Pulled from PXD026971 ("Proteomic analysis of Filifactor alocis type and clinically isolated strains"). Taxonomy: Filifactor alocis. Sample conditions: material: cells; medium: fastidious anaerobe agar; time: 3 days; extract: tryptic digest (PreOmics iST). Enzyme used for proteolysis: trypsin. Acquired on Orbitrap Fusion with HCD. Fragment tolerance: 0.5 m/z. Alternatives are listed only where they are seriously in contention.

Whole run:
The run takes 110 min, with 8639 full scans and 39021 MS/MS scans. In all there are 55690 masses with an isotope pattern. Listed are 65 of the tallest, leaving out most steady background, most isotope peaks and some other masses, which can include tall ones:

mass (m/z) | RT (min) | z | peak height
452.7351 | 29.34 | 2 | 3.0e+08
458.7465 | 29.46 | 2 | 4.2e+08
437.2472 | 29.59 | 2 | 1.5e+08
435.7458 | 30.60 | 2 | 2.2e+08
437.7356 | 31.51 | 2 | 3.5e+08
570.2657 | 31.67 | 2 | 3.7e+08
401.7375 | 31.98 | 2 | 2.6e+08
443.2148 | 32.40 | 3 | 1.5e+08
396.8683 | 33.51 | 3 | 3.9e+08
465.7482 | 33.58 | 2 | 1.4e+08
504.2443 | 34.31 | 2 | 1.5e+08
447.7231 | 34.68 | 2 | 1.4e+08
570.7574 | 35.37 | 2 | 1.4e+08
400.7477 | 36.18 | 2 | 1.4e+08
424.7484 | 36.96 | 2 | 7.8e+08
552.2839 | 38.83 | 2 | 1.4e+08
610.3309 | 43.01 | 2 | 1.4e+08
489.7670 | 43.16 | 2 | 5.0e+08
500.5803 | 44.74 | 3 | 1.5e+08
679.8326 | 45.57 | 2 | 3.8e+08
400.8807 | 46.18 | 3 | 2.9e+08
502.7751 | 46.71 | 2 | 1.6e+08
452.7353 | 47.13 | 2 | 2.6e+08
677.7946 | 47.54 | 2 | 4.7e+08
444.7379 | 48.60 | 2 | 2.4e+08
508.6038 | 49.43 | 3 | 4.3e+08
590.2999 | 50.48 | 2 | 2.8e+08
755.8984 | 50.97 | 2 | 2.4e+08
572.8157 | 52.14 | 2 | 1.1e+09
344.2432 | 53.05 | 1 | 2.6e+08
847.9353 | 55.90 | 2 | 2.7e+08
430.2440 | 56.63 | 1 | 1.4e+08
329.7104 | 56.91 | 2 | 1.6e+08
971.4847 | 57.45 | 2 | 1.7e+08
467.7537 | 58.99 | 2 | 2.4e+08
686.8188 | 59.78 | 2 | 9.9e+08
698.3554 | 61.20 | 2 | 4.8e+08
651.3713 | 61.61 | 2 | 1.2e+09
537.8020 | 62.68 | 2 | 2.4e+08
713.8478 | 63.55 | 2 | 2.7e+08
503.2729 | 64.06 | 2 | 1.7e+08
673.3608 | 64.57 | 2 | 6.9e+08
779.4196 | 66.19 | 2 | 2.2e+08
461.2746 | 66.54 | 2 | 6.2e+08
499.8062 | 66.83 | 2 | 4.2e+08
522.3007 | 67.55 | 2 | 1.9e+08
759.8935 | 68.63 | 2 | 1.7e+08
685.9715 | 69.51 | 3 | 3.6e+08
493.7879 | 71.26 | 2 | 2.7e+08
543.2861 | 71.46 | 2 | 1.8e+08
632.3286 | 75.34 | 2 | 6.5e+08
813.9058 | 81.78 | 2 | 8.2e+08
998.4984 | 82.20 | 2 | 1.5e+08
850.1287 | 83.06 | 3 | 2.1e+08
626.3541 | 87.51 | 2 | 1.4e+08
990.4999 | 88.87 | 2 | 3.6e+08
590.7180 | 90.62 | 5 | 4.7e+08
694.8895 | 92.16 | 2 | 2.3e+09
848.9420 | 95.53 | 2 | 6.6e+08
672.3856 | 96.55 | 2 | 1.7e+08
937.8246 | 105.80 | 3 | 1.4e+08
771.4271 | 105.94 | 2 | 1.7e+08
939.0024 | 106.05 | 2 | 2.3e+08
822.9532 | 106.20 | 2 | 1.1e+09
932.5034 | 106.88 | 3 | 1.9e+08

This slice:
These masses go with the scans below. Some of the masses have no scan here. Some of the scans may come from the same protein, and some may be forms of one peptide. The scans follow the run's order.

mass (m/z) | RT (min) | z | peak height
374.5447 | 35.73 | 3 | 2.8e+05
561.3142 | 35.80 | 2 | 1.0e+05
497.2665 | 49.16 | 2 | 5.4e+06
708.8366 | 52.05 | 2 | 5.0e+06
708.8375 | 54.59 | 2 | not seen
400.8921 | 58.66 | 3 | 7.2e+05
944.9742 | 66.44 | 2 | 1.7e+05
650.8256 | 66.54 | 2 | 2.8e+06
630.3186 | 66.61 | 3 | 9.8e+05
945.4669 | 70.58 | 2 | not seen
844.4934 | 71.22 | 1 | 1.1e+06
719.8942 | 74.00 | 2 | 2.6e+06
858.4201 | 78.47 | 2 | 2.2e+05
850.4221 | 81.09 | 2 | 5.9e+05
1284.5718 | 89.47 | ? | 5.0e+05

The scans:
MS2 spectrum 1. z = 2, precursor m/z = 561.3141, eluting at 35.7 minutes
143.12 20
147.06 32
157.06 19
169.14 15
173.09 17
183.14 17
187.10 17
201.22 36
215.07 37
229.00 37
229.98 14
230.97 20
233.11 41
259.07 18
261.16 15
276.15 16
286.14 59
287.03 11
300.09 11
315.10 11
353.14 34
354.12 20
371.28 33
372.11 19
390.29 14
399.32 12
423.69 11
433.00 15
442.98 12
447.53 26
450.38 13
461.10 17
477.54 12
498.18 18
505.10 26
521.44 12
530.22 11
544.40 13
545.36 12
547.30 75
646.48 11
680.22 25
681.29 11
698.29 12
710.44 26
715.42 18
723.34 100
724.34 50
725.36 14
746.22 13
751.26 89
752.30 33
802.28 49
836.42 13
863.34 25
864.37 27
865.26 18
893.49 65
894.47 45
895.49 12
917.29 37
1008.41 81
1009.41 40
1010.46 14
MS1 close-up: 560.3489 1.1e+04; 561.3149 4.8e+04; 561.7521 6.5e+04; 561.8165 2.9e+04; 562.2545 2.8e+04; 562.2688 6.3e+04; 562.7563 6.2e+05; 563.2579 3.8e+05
Assigned peaks: 147.06 (y1), 201.22 (a2), 229.00 (b2), 286.14 (b3), 399.32 (b4), 461.10 (y4), 723.34 (y6), 724.34 (y6 iso1), 836.42 (y7), 893.49 (y8), 894.47 (y8 iso1), 1008.41 (y9), 1009.41 (y9 iso1)
Sequences that fit:
1. IDGIYVEGKK: 85%

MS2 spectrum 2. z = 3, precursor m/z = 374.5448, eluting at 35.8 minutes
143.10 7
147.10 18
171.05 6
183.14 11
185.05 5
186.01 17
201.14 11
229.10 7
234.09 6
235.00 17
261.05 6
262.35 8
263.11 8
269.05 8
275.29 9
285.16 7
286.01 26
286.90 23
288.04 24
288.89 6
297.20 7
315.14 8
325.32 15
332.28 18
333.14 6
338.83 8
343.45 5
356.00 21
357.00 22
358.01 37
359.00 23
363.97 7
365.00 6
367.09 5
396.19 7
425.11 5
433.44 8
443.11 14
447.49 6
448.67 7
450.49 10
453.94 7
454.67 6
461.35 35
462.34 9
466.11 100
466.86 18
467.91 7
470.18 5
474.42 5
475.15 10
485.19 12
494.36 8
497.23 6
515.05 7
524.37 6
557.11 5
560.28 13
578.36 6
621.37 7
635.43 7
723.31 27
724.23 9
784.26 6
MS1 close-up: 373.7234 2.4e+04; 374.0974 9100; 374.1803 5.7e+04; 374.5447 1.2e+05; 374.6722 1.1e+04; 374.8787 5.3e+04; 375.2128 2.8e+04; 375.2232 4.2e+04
Same neutral mass as scan 1, in a different charge state and at about the same time. Shared peaks include that scan's b2, b3, y1, y4 and y6.
Assigned peaks: 147.10 (y1), 201.14 (a2), 229.10 (b2), 275.29 (y2), 286.01 (b3), 332.28 (y3), 461.35 (y4), 462.34 (y4 iso1), 560.28 (y5), 723.31 (y6), 724.23 (y6 iso1)
Sequences that fit:
1. IDGIYVEGKK: 99%

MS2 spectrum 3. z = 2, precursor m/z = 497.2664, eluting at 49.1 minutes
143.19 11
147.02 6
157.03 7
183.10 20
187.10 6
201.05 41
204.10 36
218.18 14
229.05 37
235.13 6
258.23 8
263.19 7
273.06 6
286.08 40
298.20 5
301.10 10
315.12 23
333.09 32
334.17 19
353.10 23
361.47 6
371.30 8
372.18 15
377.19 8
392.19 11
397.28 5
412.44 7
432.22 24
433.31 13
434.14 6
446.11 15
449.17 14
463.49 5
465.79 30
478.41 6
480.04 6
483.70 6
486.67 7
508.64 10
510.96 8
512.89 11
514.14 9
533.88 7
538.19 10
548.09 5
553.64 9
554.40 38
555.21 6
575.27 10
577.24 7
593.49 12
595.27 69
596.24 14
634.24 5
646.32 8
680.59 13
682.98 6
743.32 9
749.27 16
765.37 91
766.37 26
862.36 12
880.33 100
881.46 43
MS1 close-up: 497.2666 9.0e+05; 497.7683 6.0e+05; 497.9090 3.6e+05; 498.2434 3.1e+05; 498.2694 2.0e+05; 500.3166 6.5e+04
Relative to scan 2, the neutral mass is about 128.09 Da lighter. Recurring here: that scan's b2, b3 and y1. Moved by the same mass: scan 2's y3 to 204.10 (y2 here), y4 to 333.09 (y3 here), y5 to 432.22 (y4 here), y6 to 595.27 (y5 here).
Assigned peaks: 147.02 (y1), 187.10 (y2-NH3), 201.05 (a2), 204.10 (y2), 229.05 (b2), 258.23 (a3), 286.08 (b3), 298.20 (y5^2+), 315.12 (y3-H2O), 333.09 (y3), 432.22 (y4), 577.24 (y5-H2O), 595.27 (y5), 596.24 (y5 iso1), 765.37 (y7), 766.37 (y7 iso1), 862.36 (y8-H2O), 880.33 (y8), 881.46 (y8 iso1)
Sequences that fit:
1. IDGIYVEGK: 99%

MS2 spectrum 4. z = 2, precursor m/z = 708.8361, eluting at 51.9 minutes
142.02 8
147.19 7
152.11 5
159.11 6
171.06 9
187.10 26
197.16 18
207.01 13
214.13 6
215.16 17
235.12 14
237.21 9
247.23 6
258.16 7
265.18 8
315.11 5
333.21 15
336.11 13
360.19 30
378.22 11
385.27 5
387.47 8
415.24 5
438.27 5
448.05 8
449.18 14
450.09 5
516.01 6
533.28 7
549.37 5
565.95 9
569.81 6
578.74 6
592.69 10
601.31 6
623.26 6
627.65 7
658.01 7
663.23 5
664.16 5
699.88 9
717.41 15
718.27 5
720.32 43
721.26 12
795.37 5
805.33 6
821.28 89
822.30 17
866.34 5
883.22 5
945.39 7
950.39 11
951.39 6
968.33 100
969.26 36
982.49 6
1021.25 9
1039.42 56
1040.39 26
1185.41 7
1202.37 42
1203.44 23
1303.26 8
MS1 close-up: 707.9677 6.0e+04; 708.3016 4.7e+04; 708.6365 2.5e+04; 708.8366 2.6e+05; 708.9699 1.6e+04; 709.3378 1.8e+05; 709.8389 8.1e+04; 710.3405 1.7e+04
Assigned peaks: 147.19 (y1), 187.10 (a2), 197.16 (b2-H2O), 215.16 (b2), 258.16 (y2-H2O), 315.11 (y3-H2O), 333.21 (y3), 360.19 (b3-H2O), 378.22 (b3), 448.05 (y4), 449.18 (b4), 450.09 (b4 iso1), 549.37 (y5), 592.69 (y11-H2O^2+), 663.23 (y6), 699.88 (precursor-H2O^2+), 720.32 (y7), 721.26 (y7 iso1), 821.28 (y8), 822.30 (y8 iso1), 950.39 (y9-H2O), 968.33 (y9), 969.26 (y9 iso1), 1039.42 (y10), 1040.39 (y10 iso1), 1185.41 (y11-NH3), 1202.37 (y11), 1203.44 (y11 iso1), 1303.26 (y12)
Sequences that fit:
1. LTYAFTGNTDGEK: 99%

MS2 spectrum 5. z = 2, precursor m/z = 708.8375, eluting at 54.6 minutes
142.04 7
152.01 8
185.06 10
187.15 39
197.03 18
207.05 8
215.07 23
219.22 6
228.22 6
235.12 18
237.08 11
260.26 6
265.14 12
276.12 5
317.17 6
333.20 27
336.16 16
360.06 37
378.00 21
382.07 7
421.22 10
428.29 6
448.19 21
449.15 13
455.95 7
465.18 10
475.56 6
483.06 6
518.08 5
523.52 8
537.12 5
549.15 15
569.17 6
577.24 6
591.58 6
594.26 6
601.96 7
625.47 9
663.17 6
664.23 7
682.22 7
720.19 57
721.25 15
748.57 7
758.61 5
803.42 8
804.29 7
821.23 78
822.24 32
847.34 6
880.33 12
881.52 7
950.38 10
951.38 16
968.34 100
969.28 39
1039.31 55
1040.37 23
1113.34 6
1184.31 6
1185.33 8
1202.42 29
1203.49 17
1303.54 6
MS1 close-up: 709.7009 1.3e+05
The same precursor as scan 4, but 3 min later. The peaks in common include scan 4's y5, y6, y7, y8, y9, y10, y11 and y12.
Assigned peaks: 187.15 (a2), 197.03 (b2-H2O), 215.07 (b2), 276.12 (y2), 333.20 (y3), 360.06 (b3-H2O), 378.00 (b3), 421.22 (a4), 448.19 (y4), 449.15 (b4), 549.15 (y5), 663.17 (y6), 720.19 (y7), 721.25 (y7 iso1), 821.23 (y8), 822.24 (y8 iso1), 950.38 (y9-H2O), 951.38 (b9-H2O), 968.34 (y9), 1039.31 (y10), 1040.37 (y10 iso1), 1113.34 (a11), 1185.33 (y11-NH3), 1202.42 (y11), 1203.49 (y11 iso1), 1303.54 (y12)
Sequences that fit:
1. LTYAFTGNTDGEK: 99%

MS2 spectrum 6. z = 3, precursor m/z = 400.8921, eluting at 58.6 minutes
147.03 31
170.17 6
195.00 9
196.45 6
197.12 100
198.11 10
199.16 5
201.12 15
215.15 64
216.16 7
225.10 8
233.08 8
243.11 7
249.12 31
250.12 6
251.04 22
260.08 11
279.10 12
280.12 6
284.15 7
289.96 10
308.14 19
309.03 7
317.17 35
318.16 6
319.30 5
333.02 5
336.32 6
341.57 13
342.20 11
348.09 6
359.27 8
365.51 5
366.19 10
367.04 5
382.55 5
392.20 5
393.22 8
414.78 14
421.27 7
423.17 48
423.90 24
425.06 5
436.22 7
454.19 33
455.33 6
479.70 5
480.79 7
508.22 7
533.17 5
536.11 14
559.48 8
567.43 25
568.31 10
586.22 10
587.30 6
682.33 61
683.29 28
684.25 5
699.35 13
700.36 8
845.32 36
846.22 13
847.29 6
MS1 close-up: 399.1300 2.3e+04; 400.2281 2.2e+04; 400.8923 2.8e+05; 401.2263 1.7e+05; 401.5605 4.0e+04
Assigned peaks: 147.03 (y1), 215.15 (a2), 225.10 (b2-H2O), 260.08 (y2), 284.15 (y5^2+), 317.17 (y3), 341.57 (y6^2+), 423.17 (y7^2+), 436.22 (y4-H2O), 454.19 (y4), 455.33 (y4 iso1), 479.70 (y8^2+), 536.11 (y9^2+), 567.43 (y5), 568.31 (y5 iso1), 682.33 (y6), 683.29 (y6 iso1), 845.32 (y7), 846.22 (y7 iso1)
Sequences that fit:
1. EILYDLHGIK: 99%

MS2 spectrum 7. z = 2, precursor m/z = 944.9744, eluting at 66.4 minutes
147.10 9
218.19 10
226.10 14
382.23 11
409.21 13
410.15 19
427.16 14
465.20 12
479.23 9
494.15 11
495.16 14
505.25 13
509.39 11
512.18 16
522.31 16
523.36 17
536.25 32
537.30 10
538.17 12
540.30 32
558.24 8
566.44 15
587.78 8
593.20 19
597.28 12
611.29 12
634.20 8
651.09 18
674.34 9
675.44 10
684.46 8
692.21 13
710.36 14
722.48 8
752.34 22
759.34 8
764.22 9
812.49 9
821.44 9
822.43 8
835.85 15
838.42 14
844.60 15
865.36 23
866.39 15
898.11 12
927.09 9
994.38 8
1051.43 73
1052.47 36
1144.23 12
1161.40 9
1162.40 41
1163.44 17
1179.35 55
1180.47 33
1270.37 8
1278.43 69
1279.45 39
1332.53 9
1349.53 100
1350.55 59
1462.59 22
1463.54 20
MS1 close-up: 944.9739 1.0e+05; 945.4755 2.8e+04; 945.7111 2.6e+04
Assigned peaks: 147.10 (y1), 218.19 (y2), 409.21 (b5-H2O), 410.15 (b5-NH3), 427.16 (b5), 479.23 (y4), 512.18 (a6), 522.31 (b6-H2O), 536.25 (y5), 537.30 (y5 iso1), 540.30 (b6), 593.20 (b7-H2O), 611.29 (b7), 634.20 (y6-NH3), 651.09 (y6), 675.44 (y13^2+), 692.21 (b8-H2O), 710.36 (b8), 752.34 (y7), 821.44 (b9-NH3), 838.42 (b9), 844.60 (y16^2+), 865.36 (y8), 866.39 (y8 iso1), 994.38 (y9), 1051.43 (y10), 1052.47 (y10 iso1), 1161.40 (y11-H2O), 1162.40 (y11-NH3), 1163.44 (y11-NH3 iso1), 1179.35 (y11), 1180.47 (y11 iso1), 1278.43 (y12), 1279.45 (y12 iso1), 1332.53 (y13-NH3), 1349.53 (y13), 1350.55 (y13 iso1), 1462.59 (y14), 1463.54 (y14 iso1)
Sequences that fit:
1. GSGPQIAVQGEITDGNFAK: 99%

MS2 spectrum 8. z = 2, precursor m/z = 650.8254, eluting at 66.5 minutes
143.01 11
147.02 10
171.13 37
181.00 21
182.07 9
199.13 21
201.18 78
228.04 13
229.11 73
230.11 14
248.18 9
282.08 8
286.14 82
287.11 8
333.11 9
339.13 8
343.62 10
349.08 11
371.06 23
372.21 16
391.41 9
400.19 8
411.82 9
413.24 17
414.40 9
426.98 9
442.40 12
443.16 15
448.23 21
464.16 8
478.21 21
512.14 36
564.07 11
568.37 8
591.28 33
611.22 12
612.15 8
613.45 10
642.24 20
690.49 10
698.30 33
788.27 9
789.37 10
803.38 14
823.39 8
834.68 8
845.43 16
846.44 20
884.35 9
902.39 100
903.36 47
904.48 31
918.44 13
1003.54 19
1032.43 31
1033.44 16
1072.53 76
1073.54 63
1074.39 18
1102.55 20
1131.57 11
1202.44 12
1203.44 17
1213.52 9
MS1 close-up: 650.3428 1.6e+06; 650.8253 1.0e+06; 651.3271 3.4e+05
Assigned peaks: 147.02 (y1), 201.18 (a2), 229.11 (b2), 286.14 (b3), 349.08 (y3), 512.14 (y4), 611.22 (y5), 698.30 (y6), 789.37 (b8), 845.43 (y7), 884.35 (y8-H2O), 902.39 (y8), 903.36 (y8 iso1), 1072.53 (y10), 1073.54 (y10 iso1)
Sequences that fit:
1. VEGIGFSVYSDK: 99%

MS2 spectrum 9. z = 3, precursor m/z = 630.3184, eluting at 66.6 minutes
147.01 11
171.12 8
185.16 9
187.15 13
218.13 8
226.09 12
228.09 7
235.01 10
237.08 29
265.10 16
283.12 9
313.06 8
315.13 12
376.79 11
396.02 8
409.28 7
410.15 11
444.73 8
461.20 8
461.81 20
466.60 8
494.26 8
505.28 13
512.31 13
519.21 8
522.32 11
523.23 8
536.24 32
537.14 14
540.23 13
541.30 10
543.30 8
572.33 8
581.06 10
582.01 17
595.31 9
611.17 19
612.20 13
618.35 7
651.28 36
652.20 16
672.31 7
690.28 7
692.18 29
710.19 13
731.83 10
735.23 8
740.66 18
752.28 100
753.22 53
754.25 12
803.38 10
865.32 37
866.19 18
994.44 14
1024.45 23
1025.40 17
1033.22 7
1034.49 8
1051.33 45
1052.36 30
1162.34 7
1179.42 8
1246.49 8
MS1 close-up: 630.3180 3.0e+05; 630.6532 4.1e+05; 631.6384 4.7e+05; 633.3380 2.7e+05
Same neutral mass as scan 7, in a different charge state and at about the same time. Recurring here: scan 7's y2, y5, y6, y7, y8, y9, y10 and y11.
Assigned peaks: 147.01 (y1), 218.13 (y2), 376.79 (y7^2+), 410.15 (b5-NH3), 461.20 (y4-H2O), 519.21 (y5-NH3), 536.24 (y5), 537.14 (y5 iso1), 540.23 (b6), 611.17 (b7), 651.28 (y6), 652.20 (y6 iso1), 710.19 (b8), 731.83 (y14^2+), 735.23 (y7-NH3), 752.28 (y7), 753.22 (y7 iso1), 865.32 (y8), 866.19 (y8 iso1), 994.44 (y9), 1024.45 (b11), 1025.40 (b11 iso1), 1051.33 (y10), 1052.36 (y10 iso1), 1179.42 (y11)
Sequences that fit:
1. GSGPQIAVQGEITDGNFAK: 99%

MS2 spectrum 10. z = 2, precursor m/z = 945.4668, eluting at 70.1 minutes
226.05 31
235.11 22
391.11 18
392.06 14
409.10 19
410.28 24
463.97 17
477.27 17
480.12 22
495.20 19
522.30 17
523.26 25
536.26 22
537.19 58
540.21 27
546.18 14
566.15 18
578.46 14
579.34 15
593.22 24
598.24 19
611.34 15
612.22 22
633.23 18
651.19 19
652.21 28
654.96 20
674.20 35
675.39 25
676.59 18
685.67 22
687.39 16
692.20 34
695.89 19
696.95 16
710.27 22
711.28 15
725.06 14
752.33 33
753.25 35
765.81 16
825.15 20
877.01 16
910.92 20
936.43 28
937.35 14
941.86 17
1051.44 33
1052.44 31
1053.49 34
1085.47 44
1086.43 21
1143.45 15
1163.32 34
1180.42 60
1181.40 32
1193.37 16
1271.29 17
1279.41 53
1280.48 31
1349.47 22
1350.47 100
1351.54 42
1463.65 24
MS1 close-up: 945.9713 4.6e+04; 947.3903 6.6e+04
Relative to scan 7, the neutral mass is about 0.98 Da heavier. The peaks in common include scan 7's b6, b7 and b8.
Assigned peaks: 409.10 (b5-H2O), 480.12 (y4), 522.30 (b6-H2O), 523.26 (b6-NH3), 537.19 (y5), 540.21 (b6), 593.22 (b7-H2O), 611.34 (b7), 652.21 (y6), 692.20 (b8-H2O), 710.27 (b8), 753.25 (y7), 936.43 (precursor-H2O^2+), 1052.44 (y10), 1180.42 (y11), 1181.40 (y11 iso1), 1279.41 (y12), 1280.48 (y12 iso1), 1350.47 (y13), 1351.54 (y13 iso1), 1463.65 (y14)
Sequences that fit:
1. GSGPQIAVQGEITDGN(deam)FAK: 80%

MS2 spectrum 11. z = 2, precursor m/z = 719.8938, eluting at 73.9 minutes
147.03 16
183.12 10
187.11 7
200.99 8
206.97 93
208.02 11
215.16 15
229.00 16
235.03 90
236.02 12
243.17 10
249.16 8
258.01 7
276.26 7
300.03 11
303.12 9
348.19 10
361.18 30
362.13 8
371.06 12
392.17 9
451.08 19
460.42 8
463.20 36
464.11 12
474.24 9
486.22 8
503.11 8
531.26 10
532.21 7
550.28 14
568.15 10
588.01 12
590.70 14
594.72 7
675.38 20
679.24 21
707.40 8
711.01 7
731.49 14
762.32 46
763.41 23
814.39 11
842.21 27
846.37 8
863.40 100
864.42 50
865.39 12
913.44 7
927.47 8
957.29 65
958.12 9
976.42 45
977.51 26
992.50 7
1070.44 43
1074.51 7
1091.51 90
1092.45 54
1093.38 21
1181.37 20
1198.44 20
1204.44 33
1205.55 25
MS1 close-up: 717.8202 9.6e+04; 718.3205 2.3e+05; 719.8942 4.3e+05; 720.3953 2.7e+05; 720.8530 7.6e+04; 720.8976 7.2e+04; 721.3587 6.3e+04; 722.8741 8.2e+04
Assigned peaks: 147.03 (y1), 206.97 (a2), 235.03 (b2), 243.17 (y2-NH3), 348.19 (b3), 361.18 (y3), 362.13 (y3 iso1), 463.20 (b4), 464.11 (b4 iso1), 474.24 (y4), 675.38 (y6), 711.01 (precursor-H2O^2+), 762.32 (y7), 763.41 (y7 iso1), 846.37 (y8-NH3), 863.40 (y8), 864.42 (y8 iso1), 976.42 (y9), 977.51 (y9 iso1), 1074.51 (y10-NH3), 1091.51 (y10), 1092.45 (y10 iso1), 1204.44 (y11), 1205.55 (y11 iso1)
Sequences that fit:
1. AYIDLTSSNITIK: 99%

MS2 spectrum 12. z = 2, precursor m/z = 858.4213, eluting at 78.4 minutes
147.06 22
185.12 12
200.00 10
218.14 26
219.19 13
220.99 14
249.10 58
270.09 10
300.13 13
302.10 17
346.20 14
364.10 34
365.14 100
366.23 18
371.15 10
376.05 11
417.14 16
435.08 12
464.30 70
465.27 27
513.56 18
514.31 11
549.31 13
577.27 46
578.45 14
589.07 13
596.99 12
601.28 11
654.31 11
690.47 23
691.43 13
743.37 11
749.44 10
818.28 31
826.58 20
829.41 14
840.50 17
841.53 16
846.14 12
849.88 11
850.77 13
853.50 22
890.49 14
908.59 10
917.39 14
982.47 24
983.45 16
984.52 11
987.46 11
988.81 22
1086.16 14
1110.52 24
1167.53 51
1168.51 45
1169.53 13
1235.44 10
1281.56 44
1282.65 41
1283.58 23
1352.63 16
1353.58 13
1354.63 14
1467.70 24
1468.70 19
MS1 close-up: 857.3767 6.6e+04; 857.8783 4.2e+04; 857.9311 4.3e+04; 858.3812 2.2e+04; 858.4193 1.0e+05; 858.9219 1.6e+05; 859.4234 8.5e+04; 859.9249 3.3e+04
Assigned peaks: 147.06 (y1), 200.00 (y2-H2O), 218.14 (y2), 220.99 (a2), 249.10 (b2), 364.10 (b3), 365.14 (y3), 366.23 (y3 iso1), 417.14 (b4-H2O), 435.08 (b4), 464.30 (y4), 465.27 (y4 iso1), 577.27 (y5), 578.45 (y5 iso1), 589.07 (b6-NH3), 690.47 (y6), 691.43 (y6 iso1), 846.14 (b8-NH3), 853.50 (y7), 982.47 (y8), 983.45 (y8 iso1), 1110.52 (y9), 1167.53 (y10), 1168.51 (y10 iso1), 1235.44 (b11-NH3), 1281.56 (y11), 1282.65 (y11 iso1), 1352.63 (y12), 1353.58 (y12 iso1), 1467.70 (y13), 1468.70 (y13 iso1)
Sequences that fit:
1. M(ox)TDANGQEYLIVFAK: 99%

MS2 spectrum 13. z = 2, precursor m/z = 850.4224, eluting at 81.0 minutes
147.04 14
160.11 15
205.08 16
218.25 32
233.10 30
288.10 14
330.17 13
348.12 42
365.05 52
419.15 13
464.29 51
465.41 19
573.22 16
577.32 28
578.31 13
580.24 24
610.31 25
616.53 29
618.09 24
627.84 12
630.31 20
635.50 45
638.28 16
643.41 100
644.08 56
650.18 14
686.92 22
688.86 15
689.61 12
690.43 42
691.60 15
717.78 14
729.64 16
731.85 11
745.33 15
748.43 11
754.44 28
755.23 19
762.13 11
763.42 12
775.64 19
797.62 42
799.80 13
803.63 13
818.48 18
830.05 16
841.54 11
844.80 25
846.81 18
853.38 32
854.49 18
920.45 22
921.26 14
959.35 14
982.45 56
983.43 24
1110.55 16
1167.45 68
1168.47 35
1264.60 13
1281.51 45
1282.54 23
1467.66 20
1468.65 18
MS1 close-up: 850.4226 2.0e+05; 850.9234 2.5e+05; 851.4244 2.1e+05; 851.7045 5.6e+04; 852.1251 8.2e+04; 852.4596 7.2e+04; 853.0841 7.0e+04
Relative to scan 12, the neutral mass is about 16.00 Da lighter. Recurring here: that scan's y5, y6, y7, y8, y9, y10, y11 and y13. Moved by the same mass: scan 12's b2 to 233.10, b3 to 348.12, b4 to 419.15.
Assigned peaks: 147.04 (y1), 205.08 (a2), 218.25 (y2), 233.10 (b2), 330.17 (b3-H2O), 348.12 (b3), 365.05 (y3), 419.15 (b4), 464.29 (y4), 465.41 (y4 iso1), 573.22 (b6-NH3), 577.32 (y5), 578.31 (y5 iso1), 690.43 (y6), 691.60 (y6 iso1), 841.54 (precursor-H2O^2+), 853.38 (y7), 854.49 (y7 iso1), 982.45 (y8), 983.43 (y8 iso1), 1110.55 (y9), 1167.45 (y10), 1168.47 (y10 iso1), 1264.60 (y11-NH3), 1281.51 (y11), 1282.54 (y11 iso1), 1467.66 (y13), 1468.65 (y13 iso1)
Sequences that fit:
1. MTDANGQEYLIVFAK: 99%

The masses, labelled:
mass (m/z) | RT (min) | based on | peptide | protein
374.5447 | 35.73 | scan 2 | IDGIYVEGKK | Uncharacterized protein (D6GS58)
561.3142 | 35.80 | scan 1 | IDGIYVEGKK | Uncharacterized protein (D6GS58)
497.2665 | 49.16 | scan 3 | IDGIYVEGK | Uncharacterized protein (D6GS58)
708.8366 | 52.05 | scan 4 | LTYAFTGNTDGEK | Uncharacterized protein (D6GS58)
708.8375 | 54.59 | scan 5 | LTYAFTGNTDGEK | Uncharacterized protein (D6GS58)
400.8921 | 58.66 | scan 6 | EILYDLHGIK | Uncharacterized protein (D6GS58)
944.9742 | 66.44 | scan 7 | GSGPQIAVQGEITDGNFAK | Uncharacterized protein (D6GS58)
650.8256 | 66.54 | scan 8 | VEGIGFSVYSDK | Uncharacterized protein (D6GS58)
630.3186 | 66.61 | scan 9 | GSGPQIAVQGEITDGNFAK | Uncharacterized protein (D6GS58)
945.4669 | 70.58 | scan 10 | GSGPQIAVQGEITDGN(deam)FAK (uncertain) | Uncharacterized protein (D6GS58), if the peptide is right
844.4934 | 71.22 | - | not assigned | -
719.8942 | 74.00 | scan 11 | AYIDLTSSNITIK | Uncharacterized protein (D6GS58)
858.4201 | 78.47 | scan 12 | M(ox)TDANGQEYLIVFAK | Uncharacterized protein (D6GS58)
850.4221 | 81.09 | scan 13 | MTDANGQEYLIVFAK | Uncharacterized protein (D6GS58)
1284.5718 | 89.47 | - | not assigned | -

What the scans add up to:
- Scans 1, 2, 3, 4, 5, 6, 7, 8, 9, 11, 12 and 13: 8 peptides of Uncharacterized protein (HMPREF0389_00414, D6GS58). These scans cover residues 346-364, 371-396, 399-410, 420-434, 443-452 and 458-467 of its 489 residues. Scan 10 may belong here too.